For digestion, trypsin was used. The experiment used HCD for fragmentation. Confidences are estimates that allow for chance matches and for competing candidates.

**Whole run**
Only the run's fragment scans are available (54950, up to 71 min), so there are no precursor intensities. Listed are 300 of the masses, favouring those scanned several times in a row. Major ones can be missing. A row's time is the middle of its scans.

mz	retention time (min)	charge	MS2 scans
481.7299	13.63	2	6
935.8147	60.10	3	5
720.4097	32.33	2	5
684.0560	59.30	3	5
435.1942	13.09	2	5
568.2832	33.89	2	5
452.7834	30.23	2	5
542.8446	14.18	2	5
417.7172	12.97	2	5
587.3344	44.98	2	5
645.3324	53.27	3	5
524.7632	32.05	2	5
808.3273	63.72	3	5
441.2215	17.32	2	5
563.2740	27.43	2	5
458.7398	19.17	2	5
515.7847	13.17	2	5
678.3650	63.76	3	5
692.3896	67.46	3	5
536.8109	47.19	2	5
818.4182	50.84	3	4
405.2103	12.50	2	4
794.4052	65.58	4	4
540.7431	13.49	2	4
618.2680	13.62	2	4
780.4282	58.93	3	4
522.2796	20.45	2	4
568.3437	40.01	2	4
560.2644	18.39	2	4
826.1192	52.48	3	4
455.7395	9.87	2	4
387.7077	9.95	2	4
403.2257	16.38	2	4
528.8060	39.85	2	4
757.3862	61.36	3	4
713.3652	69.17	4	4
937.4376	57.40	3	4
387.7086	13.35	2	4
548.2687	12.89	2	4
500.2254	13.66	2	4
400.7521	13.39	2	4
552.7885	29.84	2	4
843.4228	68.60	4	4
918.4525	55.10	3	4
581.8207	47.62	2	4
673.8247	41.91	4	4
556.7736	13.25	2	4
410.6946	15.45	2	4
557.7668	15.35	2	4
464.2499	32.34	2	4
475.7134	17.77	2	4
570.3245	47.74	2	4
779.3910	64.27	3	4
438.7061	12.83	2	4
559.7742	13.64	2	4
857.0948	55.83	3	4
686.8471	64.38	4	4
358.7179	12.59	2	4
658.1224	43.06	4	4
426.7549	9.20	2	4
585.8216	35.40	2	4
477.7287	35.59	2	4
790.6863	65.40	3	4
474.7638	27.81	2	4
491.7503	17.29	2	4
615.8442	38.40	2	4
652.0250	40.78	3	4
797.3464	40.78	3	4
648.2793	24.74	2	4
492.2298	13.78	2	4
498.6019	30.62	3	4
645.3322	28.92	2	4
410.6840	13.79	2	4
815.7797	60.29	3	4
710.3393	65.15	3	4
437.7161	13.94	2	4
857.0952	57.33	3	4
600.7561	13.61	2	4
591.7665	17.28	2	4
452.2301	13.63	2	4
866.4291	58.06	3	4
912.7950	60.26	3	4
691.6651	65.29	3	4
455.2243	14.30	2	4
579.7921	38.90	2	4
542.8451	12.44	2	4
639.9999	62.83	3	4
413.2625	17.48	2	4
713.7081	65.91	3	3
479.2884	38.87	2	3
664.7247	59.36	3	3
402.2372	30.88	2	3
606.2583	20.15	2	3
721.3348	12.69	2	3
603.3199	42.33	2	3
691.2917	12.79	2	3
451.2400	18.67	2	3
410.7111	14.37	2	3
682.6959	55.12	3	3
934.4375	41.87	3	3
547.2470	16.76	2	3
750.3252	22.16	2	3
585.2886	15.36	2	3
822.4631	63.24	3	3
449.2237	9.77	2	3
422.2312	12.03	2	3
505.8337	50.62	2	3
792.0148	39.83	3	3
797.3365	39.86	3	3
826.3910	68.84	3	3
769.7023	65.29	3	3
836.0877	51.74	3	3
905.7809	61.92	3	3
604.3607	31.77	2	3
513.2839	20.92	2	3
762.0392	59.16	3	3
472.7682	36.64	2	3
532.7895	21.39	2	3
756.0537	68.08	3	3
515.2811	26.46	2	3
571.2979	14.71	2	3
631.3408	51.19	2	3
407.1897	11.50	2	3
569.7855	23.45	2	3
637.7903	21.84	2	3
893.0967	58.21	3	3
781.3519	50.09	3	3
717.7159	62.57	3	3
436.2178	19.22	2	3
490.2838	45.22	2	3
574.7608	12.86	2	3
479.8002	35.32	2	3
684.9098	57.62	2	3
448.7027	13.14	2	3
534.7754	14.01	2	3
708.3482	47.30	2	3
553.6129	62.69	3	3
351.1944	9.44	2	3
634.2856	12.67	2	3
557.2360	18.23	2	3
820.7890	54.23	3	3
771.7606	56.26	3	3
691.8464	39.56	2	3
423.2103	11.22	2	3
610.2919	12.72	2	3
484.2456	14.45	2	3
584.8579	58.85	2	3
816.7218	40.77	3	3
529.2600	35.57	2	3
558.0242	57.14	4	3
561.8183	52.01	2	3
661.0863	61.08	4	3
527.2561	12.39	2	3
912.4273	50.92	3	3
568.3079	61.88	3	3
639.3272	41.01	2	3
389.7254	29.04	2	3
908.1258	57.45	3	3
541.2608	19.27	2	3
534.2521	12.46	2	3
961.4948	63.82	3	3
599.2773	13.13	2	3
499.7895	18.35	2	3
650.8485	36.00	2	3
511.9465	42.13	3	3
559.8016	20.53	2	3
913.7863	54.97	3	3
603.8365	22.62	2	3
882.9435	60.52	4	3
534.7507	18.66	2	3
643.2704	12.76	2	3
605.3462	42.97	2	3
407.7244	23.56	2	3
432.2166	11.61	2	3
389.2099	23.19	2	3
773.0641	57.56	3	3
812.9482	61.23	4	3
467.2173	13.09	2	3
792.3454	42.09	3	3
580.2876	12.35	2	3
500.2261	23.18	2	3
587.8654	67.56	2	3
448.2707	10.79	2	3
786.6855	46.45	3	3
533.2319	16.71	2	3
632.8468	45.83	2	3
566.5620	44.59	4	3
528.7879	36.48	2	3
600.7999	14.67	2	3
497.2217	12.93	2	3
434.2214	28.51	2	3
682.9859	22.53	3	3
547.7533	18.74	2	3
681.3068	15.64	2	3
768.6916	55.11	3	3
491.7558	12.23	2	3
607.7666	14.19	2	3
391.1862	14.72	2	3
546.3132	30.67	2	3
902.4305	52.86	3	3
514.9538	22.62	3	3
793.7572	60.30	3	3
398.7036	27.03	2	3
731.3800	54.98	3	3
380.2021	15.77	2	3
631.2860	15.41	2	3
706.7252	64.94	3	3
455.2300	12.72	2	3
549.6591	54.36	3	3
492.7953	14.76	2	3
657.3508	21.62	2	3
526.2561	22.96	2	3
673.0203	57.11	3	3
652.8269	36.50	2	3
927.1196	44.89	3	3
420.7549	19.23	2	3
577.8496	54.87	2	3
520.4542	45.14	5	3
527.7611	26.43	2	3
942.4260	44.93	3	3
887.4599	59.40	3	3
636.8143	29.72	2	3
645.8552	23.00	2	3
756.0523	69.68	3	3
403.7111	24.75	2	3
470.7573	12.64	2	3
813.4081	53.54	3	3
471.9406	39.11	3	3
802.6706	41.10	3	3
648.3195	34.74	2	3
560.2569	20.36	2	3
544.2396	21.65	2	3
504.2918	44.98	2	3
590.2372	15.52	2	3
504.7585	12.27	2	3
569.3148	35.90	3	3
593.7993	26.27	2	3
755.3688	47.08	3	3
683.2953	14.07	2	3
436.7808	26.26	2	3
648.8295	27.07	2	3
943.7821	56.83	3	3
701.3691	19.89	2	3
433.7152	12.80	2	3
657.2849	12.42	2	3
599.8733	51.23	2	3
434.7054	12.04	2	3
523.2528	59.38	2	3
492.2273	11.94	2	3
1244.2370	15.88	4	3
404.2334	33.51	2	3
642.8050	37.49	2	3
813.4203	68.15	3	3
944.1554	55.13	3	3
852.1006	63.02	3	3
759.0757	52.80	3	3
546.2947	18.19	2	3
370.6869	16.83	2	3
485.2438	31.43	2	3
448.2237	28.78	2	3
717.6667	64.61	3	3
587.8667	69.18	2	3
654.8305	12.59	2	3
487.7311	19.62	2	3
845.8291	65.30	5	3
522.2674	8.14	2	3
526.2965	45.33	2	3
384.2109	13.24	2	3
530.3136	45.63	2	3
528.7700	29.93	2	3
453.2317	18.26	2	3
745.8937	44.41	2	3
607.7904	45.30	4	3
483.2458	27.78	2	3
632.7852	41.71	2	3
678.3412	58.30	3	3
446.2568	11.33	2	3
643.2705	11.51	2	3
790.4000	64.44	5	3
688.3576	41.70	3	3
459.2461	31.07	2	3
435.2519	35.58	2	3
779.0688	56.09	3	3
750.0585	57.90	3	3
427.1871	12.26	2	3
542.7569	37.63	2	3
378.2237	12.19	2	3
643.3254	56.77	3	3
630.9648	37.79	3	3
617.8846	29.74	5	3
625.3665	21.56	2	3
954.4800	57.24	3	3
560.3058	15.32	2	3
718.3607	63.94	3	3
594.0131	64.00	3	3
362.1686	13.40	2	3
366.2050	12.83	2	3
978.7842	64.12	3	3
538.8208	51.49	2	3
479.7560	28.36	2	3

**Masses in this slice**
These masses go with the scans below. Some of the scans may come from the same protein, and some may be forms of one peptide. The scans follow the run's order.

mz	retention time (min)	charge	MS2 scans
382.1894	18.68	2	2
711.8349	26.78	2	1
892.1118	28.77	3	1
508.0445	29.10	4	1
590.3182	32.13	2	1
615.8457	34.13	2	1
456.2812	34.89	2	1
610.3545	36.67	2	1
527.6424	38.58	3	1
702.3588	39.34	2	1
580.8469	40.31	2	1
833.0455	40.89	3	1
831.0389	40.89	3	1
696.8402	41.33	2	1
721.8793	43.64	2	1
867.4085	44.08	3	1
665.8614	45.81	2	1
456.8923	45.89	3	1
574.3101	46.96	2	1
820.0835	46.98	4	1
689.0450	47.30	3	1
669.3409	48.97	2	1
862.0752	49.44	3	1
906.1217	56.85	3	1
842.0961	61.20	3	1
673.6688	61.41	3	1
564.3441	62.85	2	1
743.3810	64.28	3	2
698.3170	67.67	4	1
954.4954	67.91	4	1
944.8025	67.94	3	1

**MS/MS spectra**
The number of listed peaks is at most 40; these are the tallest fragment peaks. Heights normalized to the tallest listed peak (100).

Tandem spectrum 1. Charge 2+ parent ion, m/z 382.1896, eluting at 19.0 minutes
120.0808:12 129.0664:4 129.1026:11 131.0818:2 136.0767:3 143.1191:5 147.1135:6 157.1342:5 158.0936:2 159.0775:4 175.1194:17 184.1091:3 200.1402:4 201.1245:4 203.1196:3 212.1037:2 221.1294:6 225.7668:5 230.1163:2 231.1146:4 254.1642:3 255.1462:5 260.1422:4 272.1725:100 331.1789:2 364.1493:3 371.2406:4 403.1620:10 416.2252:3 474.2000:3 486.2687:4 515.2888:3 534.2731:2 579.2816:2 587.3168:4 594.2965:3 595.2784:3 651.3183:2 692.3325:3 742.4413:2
Peptide call: AGTFDPR (medium, 70%); or something else (very low, 30%)
Assigned peaks: y2 = 272.1725, y1 = 175.1194, immonium F = 120.0808, y2-NH3 = 255.1462, b2 = 129.0664, int GT = 159.0775, b5-H2O = 474.2000, y6 = 692.3325, int TFD = 364.1493, y2-H2O = 254.1642, y4 = 534.2731, y1-NH3 = 158.0936, b3-H2O = 212.1037, b3 = 230.1163, int GT-CO = 131.0818

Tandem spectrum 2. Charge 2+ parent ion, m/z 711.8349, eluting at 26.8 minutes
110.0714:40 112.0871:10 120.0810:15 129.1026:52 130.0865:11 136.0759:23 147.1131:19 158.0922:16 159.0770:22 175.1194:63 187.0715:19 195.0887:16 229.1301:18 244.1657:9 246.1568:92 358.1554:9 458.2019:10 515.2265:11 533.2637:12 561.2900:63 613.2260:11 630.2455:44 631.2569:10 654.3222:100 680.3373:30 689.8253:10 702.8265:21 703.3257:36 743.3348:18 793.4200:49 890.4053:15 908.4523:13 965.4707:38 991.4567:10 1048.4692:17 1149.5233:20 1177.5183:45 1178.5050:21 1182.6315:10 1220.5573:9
Peptide call: DADRGDIFTGEAR (high, 99%)
Assigned peaks: y12++ = 654.3222, y2 = 246.1568, y10++ = 561.2900, y1 = 175.1194, y7 = 793.4200, b11 = 1177.5183, b6 = 630.2455, y9 = 965.4707, prec-NH3++ = 703.3257, y6 = 680.3373, a2 = 159.0770, prec-H2O++ = 702.8265, a11 = 1149.5233, b2 = 187.0715, b7 = 743.3348, y2-NH3 = 229.1301, b10 = 1048.4692, y1-NH3 = 158.0922, b8 = 890.4053, immonium F = 120.0810, y8 = 908.4523, y5 = 533.2637, b6-NH3 = 613.2260, b5 = 515.2265, immonium R-NH3 = 112.0871, b4 = 458.2019, b9 = 991.4567

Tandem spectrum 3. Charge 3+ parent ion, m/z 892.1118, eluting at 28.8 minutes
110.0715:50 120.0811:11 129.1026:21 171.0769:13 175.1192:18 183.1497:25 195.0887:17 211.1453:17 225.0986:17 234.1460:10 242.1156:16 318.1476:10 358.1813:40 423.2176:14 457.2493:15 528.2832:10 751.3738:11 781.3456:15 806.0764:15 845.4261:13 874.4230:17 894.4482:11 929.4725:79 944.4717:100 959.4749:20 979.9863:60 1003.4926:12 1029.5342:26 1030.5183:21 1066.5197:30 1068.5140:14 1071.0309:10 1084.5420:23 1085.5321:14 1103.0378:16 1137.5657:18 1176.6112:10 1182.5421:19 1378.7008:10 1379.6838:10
Peptide call: TSAPIM(ox)VAPTSSHQLAHPEGEVATAR (fairly high, 90%)
Assigned peaks: y18++ = 944.4717, y9 = 929.4725, y19++ = 979.9863, immonium H = 110.0715, int PIM(ox) = 358.1813, y10 = 1066.5197, y20++ = 1029.5342, int PI-CO = 183.1497, y1 = 175.1192, y11 = 1137.5657, int SH = 225.0986, int PI = 211.1453, y21++ = 1103.0378, b3-H2O = 242.1156, int PIM(ox)V = 457.2493, b2-H2O = 171.0769, y16++ = 845.4261, int M(ox)VA = 318.1476, y13 = 1378.7008, int PIM(ox)VA = 528.2832

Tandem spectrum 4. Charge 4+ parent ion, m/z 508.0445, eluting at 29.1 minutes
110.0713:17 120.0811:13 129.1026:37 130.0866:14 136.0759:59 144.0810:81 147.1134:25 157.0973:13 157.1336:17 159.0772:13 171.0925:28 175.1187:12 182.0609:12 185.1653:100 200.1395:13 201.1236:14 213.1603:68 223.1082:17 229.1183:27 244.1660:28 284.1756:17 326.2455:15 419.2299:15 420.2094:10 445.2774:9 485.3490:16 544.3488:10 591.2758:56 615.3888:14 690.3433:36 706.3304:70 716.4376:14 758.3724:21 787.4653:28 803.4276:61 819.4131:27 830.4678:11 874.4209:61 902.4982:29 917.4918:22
Peptide call: KLHVILSYQGQNYPIKK (low, 60%); or something else (low, 40%)
Assigned peaks: immonium Y = 136.0759, y1-H2O = 129.1026, y1 = 147.1134, immonium H = 110.0713, y4 = 485.3490, y1-NH3 = 130.0866

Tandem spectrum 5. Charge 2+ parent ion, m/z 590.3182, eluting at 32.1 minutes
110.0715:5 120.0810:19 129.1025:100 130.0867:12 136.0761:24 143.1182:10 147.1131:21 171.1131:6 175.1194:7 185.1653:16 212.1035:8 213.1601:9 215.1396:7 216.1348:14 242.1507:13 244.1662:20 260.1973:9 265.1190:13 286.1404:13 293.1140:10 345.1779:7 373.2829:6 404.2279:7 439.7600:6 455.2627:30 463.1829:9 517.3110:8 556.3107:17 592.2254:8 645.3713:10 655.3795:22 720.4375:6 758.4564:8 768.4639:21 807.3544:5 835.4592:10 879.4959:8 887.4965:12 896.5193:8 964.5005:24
Peptide call: SKEEFGELLK (fairly high, 85%); or something else (very low, 15%)
Assigned peaks: y1-H2O = 129.1025, y8 = 964.5005, y1 = 147.1131, immonium F = 120.0810, b2 = 216.1348, y1-NH3 = 130.0867, y7 = 835.4592, int EEFG = 463.1829, y2 = 260.1973, b3 = 345.1779, y3 = 373.2829, b7 = 807.3544
Likely also present: YEELQITAGR [z=2] - y1 = 175.1194, b2 = 293.1140, y4 = 404.2279, y5 = 517.3110, y6 = 645.3713, y7 = 758.4564, y8 = 887.4965

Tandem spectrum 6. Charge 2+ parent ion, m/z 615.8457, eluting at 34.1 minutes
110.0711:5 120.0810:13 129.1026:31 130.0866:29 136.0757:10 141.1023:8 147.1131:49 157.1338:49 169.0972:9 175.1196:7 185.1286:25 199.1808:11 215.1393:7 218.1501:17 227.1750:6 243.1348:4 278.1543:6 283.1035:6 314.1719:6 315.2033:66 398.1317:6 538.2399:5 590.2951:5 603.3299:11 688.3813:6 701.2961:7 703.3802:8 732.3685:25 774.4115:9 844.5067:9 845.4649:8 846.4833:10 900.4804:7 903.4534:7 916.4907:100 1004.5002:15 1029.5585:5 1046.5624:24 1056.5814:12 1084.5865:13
Peptide call: ALEAFRLDPAK (high, 99%)
Assigned peaks: b8 = 916.4907, y3 = 315.2033, a2 = 157.1338, y1 = 147.1131, y1-H2O = 129.1026, y1-NH3 = 130.0866, b2 = 185.1286, y9 = 1046.5624, y2 = 218.1501, b10 = 1084.5865, immonium F = 120.0810, a10 = 1056.5814, y7 = 846.4833, int PA = 169.0972, int PA-CO = 141.1023, int LE-CO = 215.1393, b6 = 688.3813, b3 = 314.1719, int LE = 243.1348

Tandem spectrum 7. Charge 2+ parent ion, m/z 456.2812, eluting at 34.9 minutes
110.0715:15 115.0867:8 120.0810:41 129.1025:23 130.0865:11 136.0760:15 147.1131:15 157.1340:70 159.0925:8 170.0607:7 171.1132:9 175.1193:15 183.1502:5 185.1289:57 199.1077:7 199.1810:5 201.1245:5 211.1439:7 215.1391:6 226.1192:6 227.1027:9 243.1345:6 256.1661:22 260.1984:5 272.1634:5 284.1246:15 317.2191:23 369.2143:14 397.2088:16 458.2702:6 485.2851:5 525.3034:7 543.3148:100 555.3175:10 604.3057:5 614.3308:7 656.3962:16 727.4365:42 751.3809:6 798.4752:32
Peptide call: LAALPEGLK (high, 99%)
Assigned peaks: y5 = 543.3148, a2 = 157.1340, b2 = 185.1289, y7 = 727.4365, y8 = 798.4752, y3 = 317.2191, y1-H2O = 129.1025, b3 = 256.1661, int LPEG = 397.2088, y6 = 656.3962, y1 = 147.1131, int PEG = 284.1246, y1-NH3 = 130.0865, int PE = 227.1027, int GL = 171.1132, int LP = 211.1439, int PE-CO = 199.1077, y5-H2O = 525.3034, y5++ = 272.1634, int LP-CO = 183.1502, y2 = 260.1984

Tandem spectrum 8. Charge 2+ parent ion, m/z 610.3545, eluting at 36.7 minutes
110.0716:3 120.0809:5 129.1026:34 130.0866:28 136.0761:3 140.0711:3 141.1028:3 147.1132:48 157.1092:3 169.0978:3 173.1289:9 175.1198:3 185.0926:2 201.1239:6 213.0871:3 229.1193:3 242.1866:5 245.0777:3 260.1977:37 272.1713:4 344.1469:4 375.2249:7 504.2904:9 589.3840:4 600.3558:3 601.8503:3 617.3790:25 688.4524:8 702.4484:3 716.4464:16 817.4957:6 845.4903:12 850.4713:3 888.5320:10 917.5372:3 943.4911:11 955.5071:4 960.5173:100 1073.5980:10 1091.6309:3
Peptide call: RYALLVEDLK (high, 99%)
Assigned peaks: b8 = 960.5173, y1 = 147.1132, y2 = 260.1977, y1-H2O = 129.1026, y1-NH3 = 130.0866, b5 = 617.3790, b6 = 716.4464, b7 = 845.4903, b8-NH3 = 943.4911, b9 = 1073.5980, b4 = 504.2904, a6 = 688.4524, y3 = 375.2249, a7 = 817.4957, int VE-CO = 201.1239, y2-H2O = 242.1866, a5 = 589.3840, int VED = 344.1469, int VE = 229.1193, immonium Y = 136.0761, int ED = 245.0777, prec-NH3++ = 601.8503, b5-NH3 = 600.3558

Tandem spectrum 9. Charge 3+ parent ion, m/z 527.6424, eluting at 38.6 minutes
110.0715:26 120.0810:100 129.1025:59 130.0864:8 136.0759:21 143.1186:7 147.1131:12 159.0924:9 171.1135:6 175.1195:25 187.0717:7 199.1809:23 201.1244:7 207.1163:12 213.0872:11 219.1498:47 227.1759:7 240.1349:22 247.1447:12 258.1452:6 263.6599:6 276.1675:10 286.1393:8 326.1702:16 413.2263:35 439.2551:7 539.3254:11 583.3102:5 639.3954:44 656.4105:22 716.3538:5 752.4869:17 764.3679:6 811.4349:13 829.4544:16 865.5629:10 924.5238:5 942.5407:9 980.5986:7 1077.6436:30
Peptide call: FVEKPDLLLLHTR (high, 99%)
Assigned peaks: immonium F = 120.0810, a2 = 219.1498, y5 = 639.3954, y3 = 413.2263, y9 = 1077.6436, immonium H = 110.0715, y1 = 175.1195, int LL-CO = 199.1809, int EK-H2O = 240.1349, y6 = 752.4869, int PDL = 326.1702, b7 = 829.4544, b7-H2O = 811.4349, b2 = 247.1447, y3++ = 207.1163, y9++ = 539.3254, int PD = 213.0872, y7 = 865.5629, y2 = 276.1675, b8 = 942.5407, int PDLL = 439.2551, int LL = 227.1759, y8 = 980.5986, y4++ = 263.6599, int EK = 258.1452, b8-H2O = 924.5238

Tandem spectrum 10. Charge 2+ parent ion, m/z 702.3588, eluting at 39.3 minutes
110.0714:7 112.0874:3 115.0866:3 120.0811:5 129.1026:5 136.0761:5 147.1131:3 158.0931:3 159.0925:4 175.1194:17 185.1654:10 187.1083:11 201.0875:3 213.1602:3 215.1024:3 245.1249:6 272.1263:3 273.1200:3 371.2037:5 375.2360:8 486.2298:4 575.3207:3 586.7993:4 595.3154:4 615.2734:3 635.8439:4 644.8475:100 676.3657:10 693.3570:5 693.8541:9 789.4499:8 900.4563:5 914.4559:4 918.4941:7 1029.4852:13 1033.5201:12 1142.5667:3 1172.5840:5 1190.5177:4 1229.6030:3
Peptide call: DVRDEITAEISR (high, 99%)
Assigned peaks: y11++ = 644.8475, y1 = 175.1194, b9 = 1029.4852, y9 = 1033.5201, a2 = 187.1083, y6 = 676.3657, prec-NH3++ = 693.8541, y3 = 375.2360, y7 = 789.4499, y8 = 918.4941, y2-NH3 = 245.1249, prec-H2O++ = 693.3570, y10-NH3 = 1172.5840, b3 = 371.2037, b8 = 900.4563, y10-NH3++ = 586.7993, y11-H2O++ = 635.8439, b4 = 486.2298, y10++ = 595.3154, int AE = 201.0875, y1-NH3 = 158.0931, immonium R-NH3 = 112.0874, b5 = 615.2734, b10 = 1142.5667, b2 = 215.1024, b11 = 1229.6030, y5 = 575.3207

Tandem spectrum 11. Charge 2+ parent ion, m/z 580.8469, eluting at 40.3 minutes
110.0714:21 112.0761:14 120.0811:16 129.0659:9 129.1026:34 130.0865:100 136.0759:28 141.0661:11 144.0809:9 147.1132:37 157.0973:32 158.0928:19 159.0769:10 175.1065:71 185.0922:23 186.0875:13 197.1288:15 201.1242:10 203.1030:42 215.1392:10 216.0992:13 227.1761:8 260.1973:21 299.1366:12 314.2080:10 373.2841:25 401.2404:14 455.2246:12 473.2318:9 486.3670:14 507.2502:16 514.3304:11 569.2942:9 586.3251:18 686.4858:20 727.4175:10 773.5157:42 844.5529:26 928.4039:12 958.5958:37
Peptide call: TTNASSLILIK (high, 99%)
Assigned peaks: y1-NH3 = 130.0865, a2 = 175.1065, y7 = 773.5157, b2 = 203.1030, y9 = 958.5958, y1 = 147.1132, y1-H2O = 129.1026, y8 = 844.5529, y3 = 373.2841, b2-H2O = 185.0922, y2 = 260.1973, y6 = 686.4858, int NA-CO = 158.0928, y4 = 486.3670, int SSLI = 401.2404, int NA = 186.0875, int TN = 216.0992, b3-H2O = 299.1366, int AS-H2O = 141.0661, int SL = 201.1242, int SLI = 314.2080, int AS = 159.0769, int LI = 227.1761

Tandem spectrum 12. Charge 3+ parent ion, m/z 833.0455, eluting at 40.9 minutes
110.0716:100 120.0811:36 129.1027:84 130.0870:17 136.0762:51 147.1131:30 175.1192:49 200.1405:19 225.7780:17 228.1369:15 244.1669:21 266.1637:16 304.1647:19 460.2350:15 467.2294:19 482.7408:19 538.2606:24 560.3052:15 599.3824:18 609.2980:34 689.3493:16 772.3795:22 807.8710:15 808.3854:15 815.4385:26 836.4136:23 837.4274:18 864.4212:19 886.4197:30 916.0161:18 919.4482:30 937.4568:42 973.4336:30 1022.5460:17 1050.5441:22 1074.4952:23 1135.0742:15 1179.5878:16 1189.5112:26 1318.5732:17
Peptide call: NARPYSFTIEEDTSNYAAYER (high, 99%)
Assigned peaks: immonium Y = 136.0762, y1 = 175.1192, b8 = 937.4568, immonium F = 120.0811, y5 = 609.2980, y7 = 886.4197, y8 = 973.4336, b8-H2O = 919.4482, y10 = 1189.5112, y4 = 538.2606, y9 = 1074.4952, b7 = 836.4136, y6 = 772.3795, b9 = 1050.5441, y2 = 304.1647, y3 = 467.2294, a9 = 1022.5460, y11 = 1318.5732, b10 = 1179.5878, b6 = 689.3493, b8-H2O++ = 460.2350

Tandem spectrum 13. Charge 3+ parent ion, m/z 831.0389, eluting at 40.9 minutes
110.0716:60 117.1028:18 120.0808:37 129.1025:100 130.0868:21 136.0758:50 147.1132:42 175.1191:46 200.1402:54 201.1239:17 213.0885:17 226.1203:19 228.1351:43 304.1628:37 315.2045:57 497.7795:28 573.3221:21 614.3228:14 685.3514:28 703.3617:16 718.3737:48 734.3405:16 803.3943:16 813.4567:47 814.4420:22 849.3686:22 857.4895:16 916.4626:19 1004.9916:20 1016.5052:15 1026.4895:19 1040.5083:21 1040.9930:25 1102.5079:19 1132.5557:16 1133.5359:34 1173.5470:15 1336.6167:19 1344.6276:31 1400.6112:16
Peptide call: VQQSPDYAEEPDFEAGYRDFK (low, 60%); or something else (low, 40%)
Assigned peaks: y1-H2O = 129.1025, a2 = 200.1402, immonium Y = 136.0758, b2 = 228.1351, y1 = 147.1132, immonium F = 120.0808, y11 = 1344.6276, y1-NH3 = 130.0868, y9 = 1132.5557

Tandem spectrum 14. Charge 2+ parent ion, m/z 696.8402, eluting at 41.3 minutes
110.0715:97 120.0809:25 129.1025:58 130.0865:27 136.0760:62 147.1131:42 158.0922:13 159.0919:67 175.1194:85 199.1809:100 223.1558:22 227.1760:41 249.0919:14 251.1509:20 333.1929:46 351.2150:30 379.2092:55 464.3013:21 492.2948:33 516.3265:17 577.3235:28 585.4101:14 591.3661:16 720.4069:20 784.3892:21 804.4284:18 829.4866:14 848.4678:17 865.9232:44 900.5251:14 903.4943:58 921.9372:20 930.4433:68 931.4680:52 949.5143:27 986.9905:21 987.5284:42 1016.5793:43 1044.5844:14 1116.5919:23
Peptide call: M(ox)EESAEDIALLR (high, 99%)
Assigned peaks: y1 = 175.1194, y9 = 987.5284, y10 = 1116.5919, a2 = 249.0919, y5 = 585.4101, y7 = 829.4866, y8 = 900.5251, y1-NH3 = 158.0922

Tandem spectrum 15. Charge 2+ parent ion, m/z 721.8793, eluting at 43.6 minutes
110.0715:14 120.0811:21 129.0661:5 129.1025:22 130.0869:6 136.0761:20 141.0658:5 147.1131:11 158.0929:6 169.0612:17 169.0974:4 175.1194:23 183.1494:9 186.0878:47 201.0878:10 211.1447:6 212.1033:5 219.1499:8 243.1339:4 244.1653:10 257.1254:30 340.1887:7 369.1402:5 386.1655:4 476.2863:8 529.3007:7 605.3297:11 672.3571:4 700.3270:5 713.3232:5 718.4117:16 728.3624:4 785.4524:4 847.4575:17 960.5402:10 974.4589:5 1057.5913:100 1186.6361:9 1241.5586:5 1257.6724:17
Peptide call: GQAEPLEIESLTR (high, 99%)
Assigned peaks: y9 = 1057.5913, b2 = 186.0878, b3 = 257.1254, y1 = 175.1194, y7 = 847.4575, y11 = 1257.6724, b2-NH3 = 169.0612, y6 = 718.4117, y5 = 605.3297, int AE = 201.0878, y8 = 960.5402, int PL-CO = 183.1494, y10 = 1186.6361, y4 = 476.2863, y9++ = 529.3007, int EPL = 340.1887, int PL = 211.1447, a2 = 158.0929, b4-NH3 = 369.1402, b4 = 386.1655, int LE = 243.1339

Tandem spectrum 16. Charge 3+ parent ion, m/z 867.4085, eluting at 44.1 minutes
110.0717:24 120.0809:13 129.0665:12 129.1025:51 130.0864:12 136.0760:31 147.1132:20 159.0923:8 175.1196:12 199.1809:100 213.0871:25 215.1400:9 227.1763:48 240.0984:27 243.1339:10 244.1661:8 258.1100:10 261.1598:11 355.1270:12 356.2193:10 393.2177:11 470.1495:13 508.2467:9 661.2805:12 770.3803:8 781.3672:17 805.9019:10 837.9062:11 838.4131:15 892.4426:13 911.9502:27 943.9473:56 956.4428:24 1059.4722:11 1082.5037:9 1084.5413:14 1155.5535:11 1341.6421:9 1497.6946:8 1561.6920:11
Peptide call: LLEQDDPDLGYDAAKGEYVDM(ox)VK (high, 98%)
Assigned peaks: a2 = 199.1809, y17++ = 943.9473, y1-H2O = 129.1025, b2 = 227.1763, immonium Y = 136.0760, int EQ-H2O = 240.0984, y17-CH4SO++ = 911.9502, int DP = 213.0871, y8 = 956.4428, y1 = 147.1132, y14++ = 781.3672, y15++ isotope = 838.4131, y9 = 1084.5413, y8-CH4SO = 892.4426, y1-NH3 = 130.0864, int PDLGYD = 661.2805, y15++ = 837.9062, y3 = 393.2177, int EQ = 258.1100, b3 = 356.2193, int LE = 243.1339, y12 = 1341.6421, int LE-CO = 215.1400, y4 = 508.2467, y6 = 770.3803

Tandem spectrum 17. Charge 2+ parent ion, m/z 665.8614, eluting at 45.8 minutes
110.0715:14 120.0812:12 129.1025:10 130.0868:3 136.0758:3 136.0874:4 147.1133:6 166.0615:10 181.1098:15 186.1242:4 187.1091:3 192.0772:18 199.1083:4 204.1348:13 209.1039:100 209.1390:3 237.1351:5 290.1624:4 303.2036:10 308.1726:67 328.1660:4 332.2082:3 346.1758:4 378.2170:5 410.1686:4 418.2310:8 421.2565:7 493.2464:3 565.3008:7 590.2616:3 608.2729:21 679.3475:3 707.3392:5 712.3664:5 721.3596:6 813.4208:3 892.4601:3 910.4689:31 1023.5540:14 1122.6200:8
Peptide call: AHVLPTFFDVGK (high, 99%)
Assigned peaks: b2 = 209.1039, b3 = 308.1726, y8 = 910.4689, int PTFFD = 608.2729, a2 = 181.1098, y9 = 1023.5540, immonium H = 110.0715, y2 = 204.1348, immonium F = 120.0812, y1-H2O = 129.1025, y3 = 303.2036, y4 = 418.2310, y10 = 1122.6200, b4 = 421.2565, y5 = 565.3008, y1 = 147.1133, y6 = 712.3664, int HV = 237.1351, int PTFFDV = 707.3392, int PT = 199.1083, int PTF = 346.1758, int PTF-H2O = 328.1660, b3-H2O = 290.1624, y2-H2O = 186.1242, int HV-CO = 209.1390, y1-NH3 = 130.0868, int PTFF = 493.2464, y8-H2O = 892.4601, y7 = 813.4208, y2-NH3 = 187.1091

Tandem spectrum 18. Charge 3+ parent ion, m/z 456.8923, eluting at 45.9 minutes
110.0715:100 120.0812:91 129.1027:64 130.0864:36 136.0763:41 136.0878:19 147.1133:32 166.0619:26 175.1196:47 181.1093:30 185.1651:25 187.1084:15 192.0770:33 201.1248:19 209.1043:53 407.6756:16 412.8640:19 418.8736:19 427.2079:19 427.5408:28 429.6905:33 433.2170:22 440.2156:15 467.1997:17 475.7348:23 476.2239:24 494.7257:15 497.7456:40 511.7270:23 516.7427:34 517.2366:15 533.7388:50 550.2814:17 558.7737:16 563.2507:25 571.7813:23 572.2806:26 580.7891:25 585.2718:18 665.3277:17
Peptide call: no reliable match

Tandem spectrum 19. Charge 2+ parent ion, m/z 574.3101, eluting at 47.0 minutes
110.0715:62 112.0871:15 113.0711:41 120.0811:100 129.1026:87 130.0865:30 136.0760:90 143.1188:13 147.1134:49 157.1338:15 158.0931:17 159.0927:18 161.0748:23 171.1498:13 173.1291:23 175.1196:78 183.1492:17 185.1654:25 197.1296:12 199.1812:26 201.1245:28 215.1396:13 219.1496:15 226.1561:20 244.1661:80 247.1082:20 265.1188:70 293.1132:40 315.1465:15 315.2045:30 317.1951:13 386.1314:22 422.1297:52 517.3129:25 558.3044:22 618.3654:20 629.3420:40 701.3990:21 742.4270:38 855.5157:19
Peptide call: EYIIAGWAPK (high, 99%)
Assigned peaks: immonium Y = 136.0760, y1-H2O = 129.1026, y2 = 244.1661, a2 = 265.1188, y1 = 147.1134, b2 = 293.1132, y6 = 629.3420, y7 = 742.4270, y1-NH3 = 130.0865, y3 = 315.2045, y5 = 558.3044, y2-H2O = 226.1561, y8 = 855.5157, immonium W = 159.0927, int AGW = 315.1465

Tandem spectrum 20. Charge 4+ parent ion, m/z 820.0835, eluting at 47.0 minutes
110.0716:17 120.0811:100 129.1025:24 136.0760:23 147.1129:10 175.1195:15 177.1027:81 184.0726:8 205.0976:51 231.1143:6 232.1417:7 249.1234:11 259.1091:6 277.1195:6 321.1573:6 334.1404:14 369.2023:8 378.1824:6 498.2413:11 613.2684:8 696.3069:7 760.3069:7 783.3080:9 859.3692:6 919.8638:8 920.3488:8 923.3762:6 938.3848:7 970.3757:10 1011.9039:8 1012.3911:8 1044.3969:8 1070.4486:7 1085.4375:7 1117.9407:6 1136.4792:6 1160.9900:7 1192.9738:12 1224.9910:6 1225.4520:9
Peptide call: GFEFGSGFGGTFM(ox)TGSEHNDEFYM(ox)DEHGR (fairly high, 90%)
Assigned peaks: immonium F = 120.0811, a2 = 177.1027, b2 = 205.0976, immonium Y = 136.0760, immonium H = 110.0716, y1 = 175.1195, b3 = 334.1404, y21-CH4SO++ = 1192.9738, int TF = 249.1234, y4 = 498.2413, y16++ = 970.3757, y12++ = 783.3080, y3 = 369.2023, y5 = 613.2684, y15++ = 919.8638, y6-CH4SO = 696.3069, y6 = 760.3069, y2 = 232.1417, y16-CH4SO++ = 938.3848, y8 = 1070.4486, y7 = 923.3762, int TF-H2O = 231.1143, y7-CH4SO = 859.3692, y21++ = 1224.9910, int FE-H2O = 259.1091, int FE = 277.1195

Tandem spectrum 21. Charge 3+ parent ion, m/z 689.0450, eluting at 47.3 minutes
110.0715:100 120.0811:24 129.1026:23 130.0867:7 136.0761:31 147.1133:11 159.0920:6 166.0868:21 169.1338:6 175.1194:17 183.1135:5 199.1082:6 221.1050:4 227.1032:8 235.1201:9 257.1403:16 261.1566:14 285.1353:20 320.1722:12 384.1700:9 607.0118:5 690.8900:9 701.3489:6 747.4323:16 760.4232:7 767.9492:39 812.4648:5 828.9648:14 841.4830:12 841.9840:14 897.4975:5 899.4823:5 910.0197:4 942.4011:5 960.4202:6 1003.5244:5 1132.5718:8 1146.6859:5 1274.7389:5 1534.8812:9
Peptide call: VM(ox)HFPVGILRPNWLQGGK (fairly high, 90%)
Assigned peaks: immonium H = 110.0715, y14++ = 767.9492, immonium F = 120.0811, y1-H2O = 129.1026, int HF = 285.1353, int HF-CO = 257.1403, y15++ isotope = 841.9840, y3 = 261.1566, b3-CH4SO = 320.1722, y15++ = 841.4830, y1 = 147.1133, y14 = 1534.8812, b3 = 384.1700, y1-NH3 = 130.0867, immonium W = 159.0920, y16+++ = 607.0118, y8 = 899.4823, b2-CH4SO = 183.1135, y16++ = 910.0197

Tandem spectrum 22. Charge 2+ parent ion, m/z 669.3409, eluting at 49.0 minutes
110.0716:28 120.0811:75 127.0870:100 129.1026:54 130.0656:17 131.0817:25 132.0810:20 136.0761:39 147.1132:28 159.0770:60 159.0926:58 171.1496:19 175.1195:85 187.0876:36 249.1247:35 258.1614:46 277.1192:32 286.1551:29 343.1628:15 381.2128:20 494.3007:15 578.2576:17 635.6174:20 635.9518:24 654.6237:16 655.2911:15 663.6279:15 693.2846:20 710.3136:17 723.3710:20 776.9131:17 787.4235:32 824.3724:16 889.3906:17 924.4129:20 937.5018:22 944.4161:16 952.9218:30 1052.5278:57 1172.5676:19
Peptide call: VWDTLNDLYAK (high, 99%)
Assigned peaks: immonium W = 159.0926, y9 = 1052.5278, y1-H2O = 129.1026, a2 = 258.1614, immonium Y = 136.0761, b2 = 286.1551, y1 = 147.1132, y8 = 937.5018, y6 = 723.3710, y3 = 381.2128, int LND = 343.1628, y4 = 494.3007

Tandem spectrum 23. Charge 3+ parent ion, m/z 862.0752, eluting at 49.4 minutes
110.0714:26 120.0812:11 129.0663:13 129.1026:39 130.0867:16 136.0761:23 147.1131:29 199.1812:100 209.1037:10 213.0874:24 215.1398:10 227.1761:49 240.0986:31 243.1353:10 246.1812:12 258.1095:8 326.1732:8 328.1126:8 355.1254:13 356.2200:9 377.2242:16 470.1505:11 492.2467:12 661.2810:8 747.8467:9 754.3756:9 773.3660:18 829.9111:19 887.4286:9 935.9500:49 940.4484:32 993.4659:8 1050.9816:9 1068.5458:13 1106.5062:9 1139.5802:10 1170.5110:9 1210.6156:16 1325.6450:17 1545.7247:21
Compared with scan 16, the neutral mass is about 16.00 Da lighter. Shared peaks include that scan's b2, b3 and y1. Shifted by that mass: that scan's y3 to 377.2242, y4 to 492.2467, y6 to 754.3756, y8 to 940.4484, y9 to 1068.5458.
Peptide call: LLEQDDPDLGYDAAKGEYVDMVK (high, 99%)
Assigned peaks: a2 = 199.1812, b2 = 227.1761, y17++ = 935.9500, y1-H2O = 129.1026, y8 = 940.4484, int EQ-H2O = 240.0986, y1 = 147.1131, int DP = 213.0874, immonium Y = 136.0761, y14 = 1545.7247, y15++ = 829.9111, y14++ = 773.3660, y12 = 1325.6450, y3 = 377.2242, y11 = 1210.6156, y1-NH3 = 130.0867, y9 = 1068.5458, y4 = 492.2467, y2 = 246.1812, int LE-CO = 215.1398, y10 = 1139.5802, int LE = 243.1353, y21-H2O++ = 1170.5110, y16++ = 887.4286, b3 = 356.2200, y6 = 754.3756, y20-NH3++ = 1106.5062, y19++ = 1050.9816, y18++ = 993.4659, int PDLGYD = 661.2810, int EQ = 258.1095, int PDL = 326.1732, int DDP = 328.1126

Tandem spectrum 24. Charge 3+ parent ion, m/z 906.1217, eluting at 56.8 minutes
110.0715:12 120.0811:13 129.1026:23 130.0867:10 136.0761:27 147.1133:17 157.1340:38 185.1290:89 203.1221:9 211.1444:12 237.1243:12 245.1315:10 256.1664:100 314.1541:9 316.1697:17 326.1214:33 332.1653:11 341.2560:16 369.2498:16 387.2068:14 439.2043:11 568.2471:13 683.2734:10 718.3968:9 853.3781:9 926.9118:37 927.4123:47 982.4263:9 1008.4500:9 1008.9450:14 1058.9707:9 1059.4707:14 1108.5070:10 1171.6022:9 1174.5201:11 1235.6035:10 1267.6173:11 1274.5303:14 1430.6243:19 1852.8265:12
Peptide call: SRVDIFYNNSAITPDQLM(ox)NVFQK (low, 60%); or something else (low, 40%)
Assigned peaks: immonium Y = 136.0761, y1-H2O = 129.1026, y1 = 147.1133, immonium F = 120.0811, b11 = 1267.6173, y10 = 1235.6035, y1-NH3 = 130.0867, b6 = 718.3968

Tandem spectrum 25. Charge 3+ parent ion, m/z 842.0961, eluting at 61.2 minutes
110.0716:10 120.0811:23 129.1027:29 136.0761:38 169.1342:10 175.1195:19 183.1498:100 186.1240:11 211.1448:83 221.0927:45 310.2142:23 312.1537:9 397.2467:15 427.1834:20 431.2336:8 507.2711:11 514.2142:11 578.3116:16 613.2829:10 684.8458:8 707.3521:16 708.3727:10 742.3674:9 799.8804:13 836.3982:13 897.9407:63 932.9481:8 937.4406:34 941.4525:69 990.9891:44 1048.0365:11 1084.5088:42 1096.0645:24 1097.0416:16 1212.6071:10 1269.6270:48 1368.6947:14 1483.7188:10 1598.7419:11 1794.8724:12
Peptide call: YGLPIVSPVDDVGKFTEEAGQFR (high, 99%)
Assigned peaks: int LP-CO = 183.1498, int LP = 211.1448, y17++ = 941.4525, y16++ = 897.9407, y11 = 1269.6270, b2 = 221.0927, y18++ = 990.9891, y9 = 1084.5088, immonium Y = 136.0761, y8 = 937.4406, y20++ = 1096.0645, int PIV = 310.2142, immonium F = 120.0811, int PVDD = 427.1834, y1 = 175.1195, y5 = 578.3116, y6 = 707.3521, int PIVS = 397.2467, y12 = 1368.6947, y7 = 836.3982, y14++ = 799.8804, y16 = 1794.8724, int GK = 186.1240, y14 = 1598.7419, y4 = 507.2711, y10 = 1212.6071, y13 = 1483.7188, y13++ = 742.3674, y17-NH3++ = 932.9481, y12++ = 684.8458, b4 = 431.2336

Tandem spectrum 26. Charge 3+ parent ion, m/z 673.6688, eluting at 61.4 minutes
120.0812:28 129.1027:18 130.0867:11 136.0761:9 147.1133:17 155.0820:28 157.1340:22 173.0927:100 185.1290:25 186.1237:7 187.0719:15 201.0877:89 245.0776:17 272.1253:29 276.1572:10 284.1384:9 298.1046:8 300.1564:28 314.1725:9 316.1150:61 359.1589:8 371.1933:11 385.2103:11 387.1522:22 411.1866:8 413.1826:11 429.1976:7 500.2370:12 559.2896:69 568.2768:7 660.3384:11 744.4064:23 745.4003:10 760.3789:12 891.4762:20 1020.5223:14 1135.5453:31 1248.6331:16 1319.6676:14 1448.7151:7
Peptide call: AEDALAEALDEFGKPWEK (fairly high, 90%)
Assigned peaks: a2 = 173.0927, b2 = 201.0877, y4 = 559.2896, b3 = 316.1150, y9 = 1135.5453, int AEA = 272.1253, immonium F = 120.0812, int DAL = 300.1564, int AL = 185.1290, y6 = 744.4064, int AL-CO = 157.1340, b4 = 387.1522, y7 = 891.4762, y1-H2O = 129.1027, int ED = 245.0776, y1 = 147.1133, y10 = 1248.6331, int DA = 187.0719, y8 = 1020.5223, y11 = 1319.6676, y13++ = 760.3789, b5 = 500.2370, int ALAE = 385.2103, int DALA = 371.1933, int PWE = 413.1826, y11++ = 660.3384, y1-NH3 = 130.0867, y2 = 276.1572, int PW = 284.1384, int LAE = 314.1725, b3-H2O = 298.1046, a4 = 359.1589, int EDAL = 429.1976, y12 = 1448.7151, y9++ = 568.2768, int GK = 186.1237

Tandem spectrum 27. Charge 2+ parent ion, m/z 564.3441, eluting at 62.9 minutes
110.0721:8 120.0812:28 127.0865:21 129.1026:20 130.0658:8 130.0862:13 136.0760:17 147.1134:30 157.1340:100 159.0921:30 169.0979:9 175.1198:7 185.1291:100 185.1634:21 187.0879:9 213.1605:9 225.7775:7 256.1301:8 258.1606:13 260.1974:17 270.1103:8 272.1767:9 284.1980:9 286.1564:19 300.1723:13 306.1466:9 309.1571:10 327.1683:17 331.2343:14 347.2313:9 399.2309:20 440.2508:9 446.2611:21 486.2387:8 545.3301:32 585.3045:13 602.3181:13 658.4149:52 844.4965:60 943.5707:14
Peptide call: ALVWLVDALK (high, 99%)
Assigned peaks: a2 = 157.1340, b2 = 185.1291, y7 = 844.4965, y6 = 658.4149, y5 = 545.3301, immonium W = 159.0921, y1 = 147.1134, int LV-CO = 185.1634, y4 = 446.2611, y1-H2O = 129.1026, int VW = 286.1564, y2 = 260.1974, y8 = 943.5707, y3 = 331.2343, int VW-CO = 258.1606, y1-NH3 = 130.0862, int WL = 300.1723, b3 = 284.1980, int WL-CO = 272.1767, int LV = 213.1605

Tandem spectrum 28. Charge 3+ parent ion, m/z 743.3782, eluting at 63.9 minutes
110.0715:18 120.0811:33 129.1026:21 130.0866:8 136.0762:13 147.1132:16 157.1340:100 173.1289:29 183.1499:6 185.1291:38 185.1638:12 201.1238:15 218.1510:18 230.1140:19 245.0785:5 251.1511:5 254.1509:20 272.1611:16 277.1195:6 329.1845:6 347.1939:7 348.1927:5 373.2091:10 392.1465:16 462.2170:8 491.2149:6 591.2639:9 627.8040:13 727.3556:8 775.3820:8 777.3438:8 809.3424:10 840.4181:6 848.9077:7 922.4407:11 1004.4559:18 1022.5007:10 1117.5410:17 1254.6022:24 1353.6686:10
Peptide call: AISLFEDVVHLNDAIEDEAK (fairly high, 90%)
Assigned peaks: a2 = 157.1340, b2 = 185.1291, immonium F = 120.0811, y11 = 1254.6022, y1-H2O = 129.1026, b3-H2O = 254.1509, immonium H = 110.0715, y2 = 218.1510, y9 = 1004.4559, y10 = 1117.5410, y1 = 147.1132, int FED = 392.1465, b3 = 272.1611, y2-NH3 = 201.1238, y11++ = 627.8040, y16++ = 922.4407, y12 = 1353.6686, y18++ = 1022.5007, y5 = 591.2639, y7 = 775.3820, y1-NH3 = 130.0866, y4 = 462.2170, y3 = 347.1939, y15++ = 848.9077, int FE = 277.1195, y3-H2O = 329.1845, int FEDV = 491.2149, int ED = 245.0785, int SLF = 348.1927, int HL = 251.1511

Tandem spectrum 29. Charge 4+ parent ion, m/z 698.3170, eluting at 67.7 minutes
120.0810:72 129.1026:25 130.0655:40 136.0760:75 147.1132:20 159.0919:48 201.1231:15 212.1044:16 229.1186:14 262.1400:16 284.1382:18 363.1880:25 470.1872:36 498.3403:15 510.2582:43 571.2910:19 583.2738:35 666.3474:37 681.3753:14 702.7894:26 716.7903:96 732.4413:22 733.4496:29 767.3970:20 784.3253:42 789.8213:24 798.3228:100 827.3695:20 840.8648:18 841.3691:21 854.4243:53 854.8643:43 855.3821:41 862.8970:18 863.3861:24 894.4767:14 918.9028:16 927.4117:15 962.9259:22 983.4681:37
Peptide call: NPEETSM(ox)DRLGADYIVESTGVFTDK (fairly high, 90%)
Assigned peaks: b14++ = 798.3228, immonium Y = 136.0760, immonium F = 120.0810, y8 = 854.4243, b15++ = 854.8643, y4 = 510.2582, y9 = 983.4681, y6 = 666.3474, b4 = 470.1872, y1-H2O = 129.1026, y3 = 363.1880, b14-NH3++ = 789.8213, y7 = 767.3970, y1 = 147.1132, b2 = 212.1044, y2 = 262.1400, int VE-CO = 201.1231, int VE = 229.1186

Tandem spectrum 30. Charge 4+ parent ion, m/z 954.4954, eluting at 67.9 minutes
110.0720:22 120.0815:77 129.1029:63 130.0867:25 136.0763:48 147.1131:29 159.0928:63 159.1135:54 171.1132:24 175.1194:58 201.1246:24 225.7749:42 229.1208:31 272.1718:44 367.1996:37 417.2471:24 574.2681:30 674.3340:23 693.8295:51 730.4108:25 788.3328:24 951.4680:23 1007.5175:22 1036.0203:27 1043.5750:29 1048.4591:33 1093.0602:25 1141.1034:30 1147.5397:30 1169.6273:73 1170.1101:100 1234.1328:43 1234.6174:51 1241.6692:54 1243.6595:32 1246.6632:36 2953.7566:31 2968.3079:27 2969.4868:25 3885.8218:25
Peptide call: RPASNM(ox)DPYVVTGLLAETTILWEPTLEAEALAAQK (fairly high, 90%)
Assigned peaks: y1-H2O = 129.1029, immonium W = 159.0928, y12 = 1241.6692, b13-H2O++ = 693.8295, immonium Y = 136.0763, b9 = 1048.4591, y21-NH3++ = 1141.1034, b10 = 1147.5397, b10++ = 574.2681, y1 = 147.1131, y10 = 1043.5750, y20++ = 1093.0602, y7 = 730.4108, y1-NH3 = 130.0867, b7 = 788.3328, y4 = 417.2471, b12++ = 674.3340

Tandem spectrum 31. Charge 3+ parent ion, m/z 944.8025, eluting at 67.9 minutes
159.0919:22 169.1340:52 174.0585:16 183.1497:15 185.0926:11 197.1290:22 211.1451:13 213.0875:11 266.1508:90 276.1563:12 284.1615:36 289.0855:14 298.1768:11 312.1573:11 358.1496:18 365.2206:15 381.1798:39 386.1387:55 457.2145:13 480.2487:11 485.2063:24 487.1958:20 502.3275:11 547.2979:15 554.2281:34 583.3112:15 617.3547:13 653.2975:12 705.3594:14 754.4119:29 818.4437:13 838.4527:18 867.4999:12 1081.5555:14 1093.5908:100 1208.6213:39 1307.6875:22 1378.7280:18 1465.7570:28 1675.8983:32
Peptide call: (ac)-MDPVSVWGNEPLSAVDPEIHDLIEK (fairly high, 90%)
Assigned peaks: y9 = 1093.5908, int PVS-H2O = 266.1508, b3 = 386.1387, int PV-CO = 169.1340, y10 = 1208.6213, int PVS = 284.1615, b5-H2O = 554.2281, y15 = 1675.8983, y6 = 754.4119, y13 = 1465.7570, b4 = 485.2063, int PV = 197.1290, immonium W = 159.0919, y11 = 1307.6875, int WGNE = 487.1958, int WGN = 358.1496, y12 = 1378.7280, y15++ = 838.4527, b1 = 174.0585, int PLSAVD = 583.3112, y9++ = 547.2979, int PL-CO = 183.1497, b2 = 289.0855, y19++ = 1081.5555, int PEIHDL = 705.3594, y5 = 617.3547, int PL = 211.1451, a4 = 457.2145, y2 = 276.1563, b6-H2O = 653.2975, y7 = 867.4999, int DPV = 312.1573, int DP-CO = 185.0926, int DP = 213.0875, y4 = 502.3275, int PLS = 298.1768

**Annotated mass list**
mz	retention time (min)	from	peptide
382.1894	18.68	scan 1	AGTFDPR (uncertain)
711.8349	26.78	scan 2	DADRGDIFTGEAR
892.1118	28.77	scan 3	TSAPIM(ox)VAPTSSHQLAHPEGEVATAR
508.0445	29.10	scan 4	KLHVILSYQGQNYPIKK (uncertain)
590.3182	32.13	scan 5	SKEEFGELLK
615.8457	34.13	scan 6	ALEAFRLDPAK
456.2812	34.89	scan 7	LAALPEGLK
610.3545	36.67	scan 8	RYALLVEDLK
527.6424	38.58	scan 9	FVEKPDLLLLHTR
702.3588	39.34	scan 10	DVRDEITAEISR
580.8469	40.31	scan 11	TTNASSLILIK
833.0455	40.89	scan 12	NARPYSFTIEEDTSNYAAYER
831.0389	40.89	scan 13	VQQSPDYAEEPDFEAGYRDFK (uncertain)
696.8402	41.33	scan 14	M(ox)EESAEDIALLR
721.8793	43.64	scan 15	GQAEPLEIESLTR
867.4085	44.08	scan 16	LLEQDDPDLGYDAAKGEYVDM(ox)VK
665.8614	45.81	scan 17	AHVLPTFFDVGK
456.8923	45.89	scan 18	unassigned
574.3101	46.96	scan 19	EYIIAGWAPK
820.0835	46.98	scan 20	GFEFGSGFGGTFM(ox)TGSEHNDEFYM(ox)DEHGR
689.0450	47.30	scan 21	VM(ox)HFPVGILRPNWLQGGK
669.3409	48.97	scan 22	VWDTLNDLYAK
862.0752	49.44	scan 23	LLEQDDPDLGYDAAKGEYVDMVK
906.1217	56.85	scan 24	SRVDIFYNNSAITPDQLM(ox)NVFQK (uncertain)
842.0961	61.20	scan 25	YGLPIVSPVDDVGKFTEEAGQFR
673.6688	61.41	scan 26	AEDALAEALDEFGKPWEK
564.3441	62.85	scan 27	ALVWLVDALK
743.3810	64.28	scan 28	AISLFEDVVHLNDAIEDEAK
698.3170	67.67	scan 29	NPEETSM(ox)DRLGADYIVESTGVFTDK
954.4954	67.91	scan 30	RPASNM(ox)DPYVVTGLLAETTILWEPTLEAEALAAQK
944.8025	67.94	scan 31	(ac)-MDPVSVWGNEPLSAVDPEIHDLIEK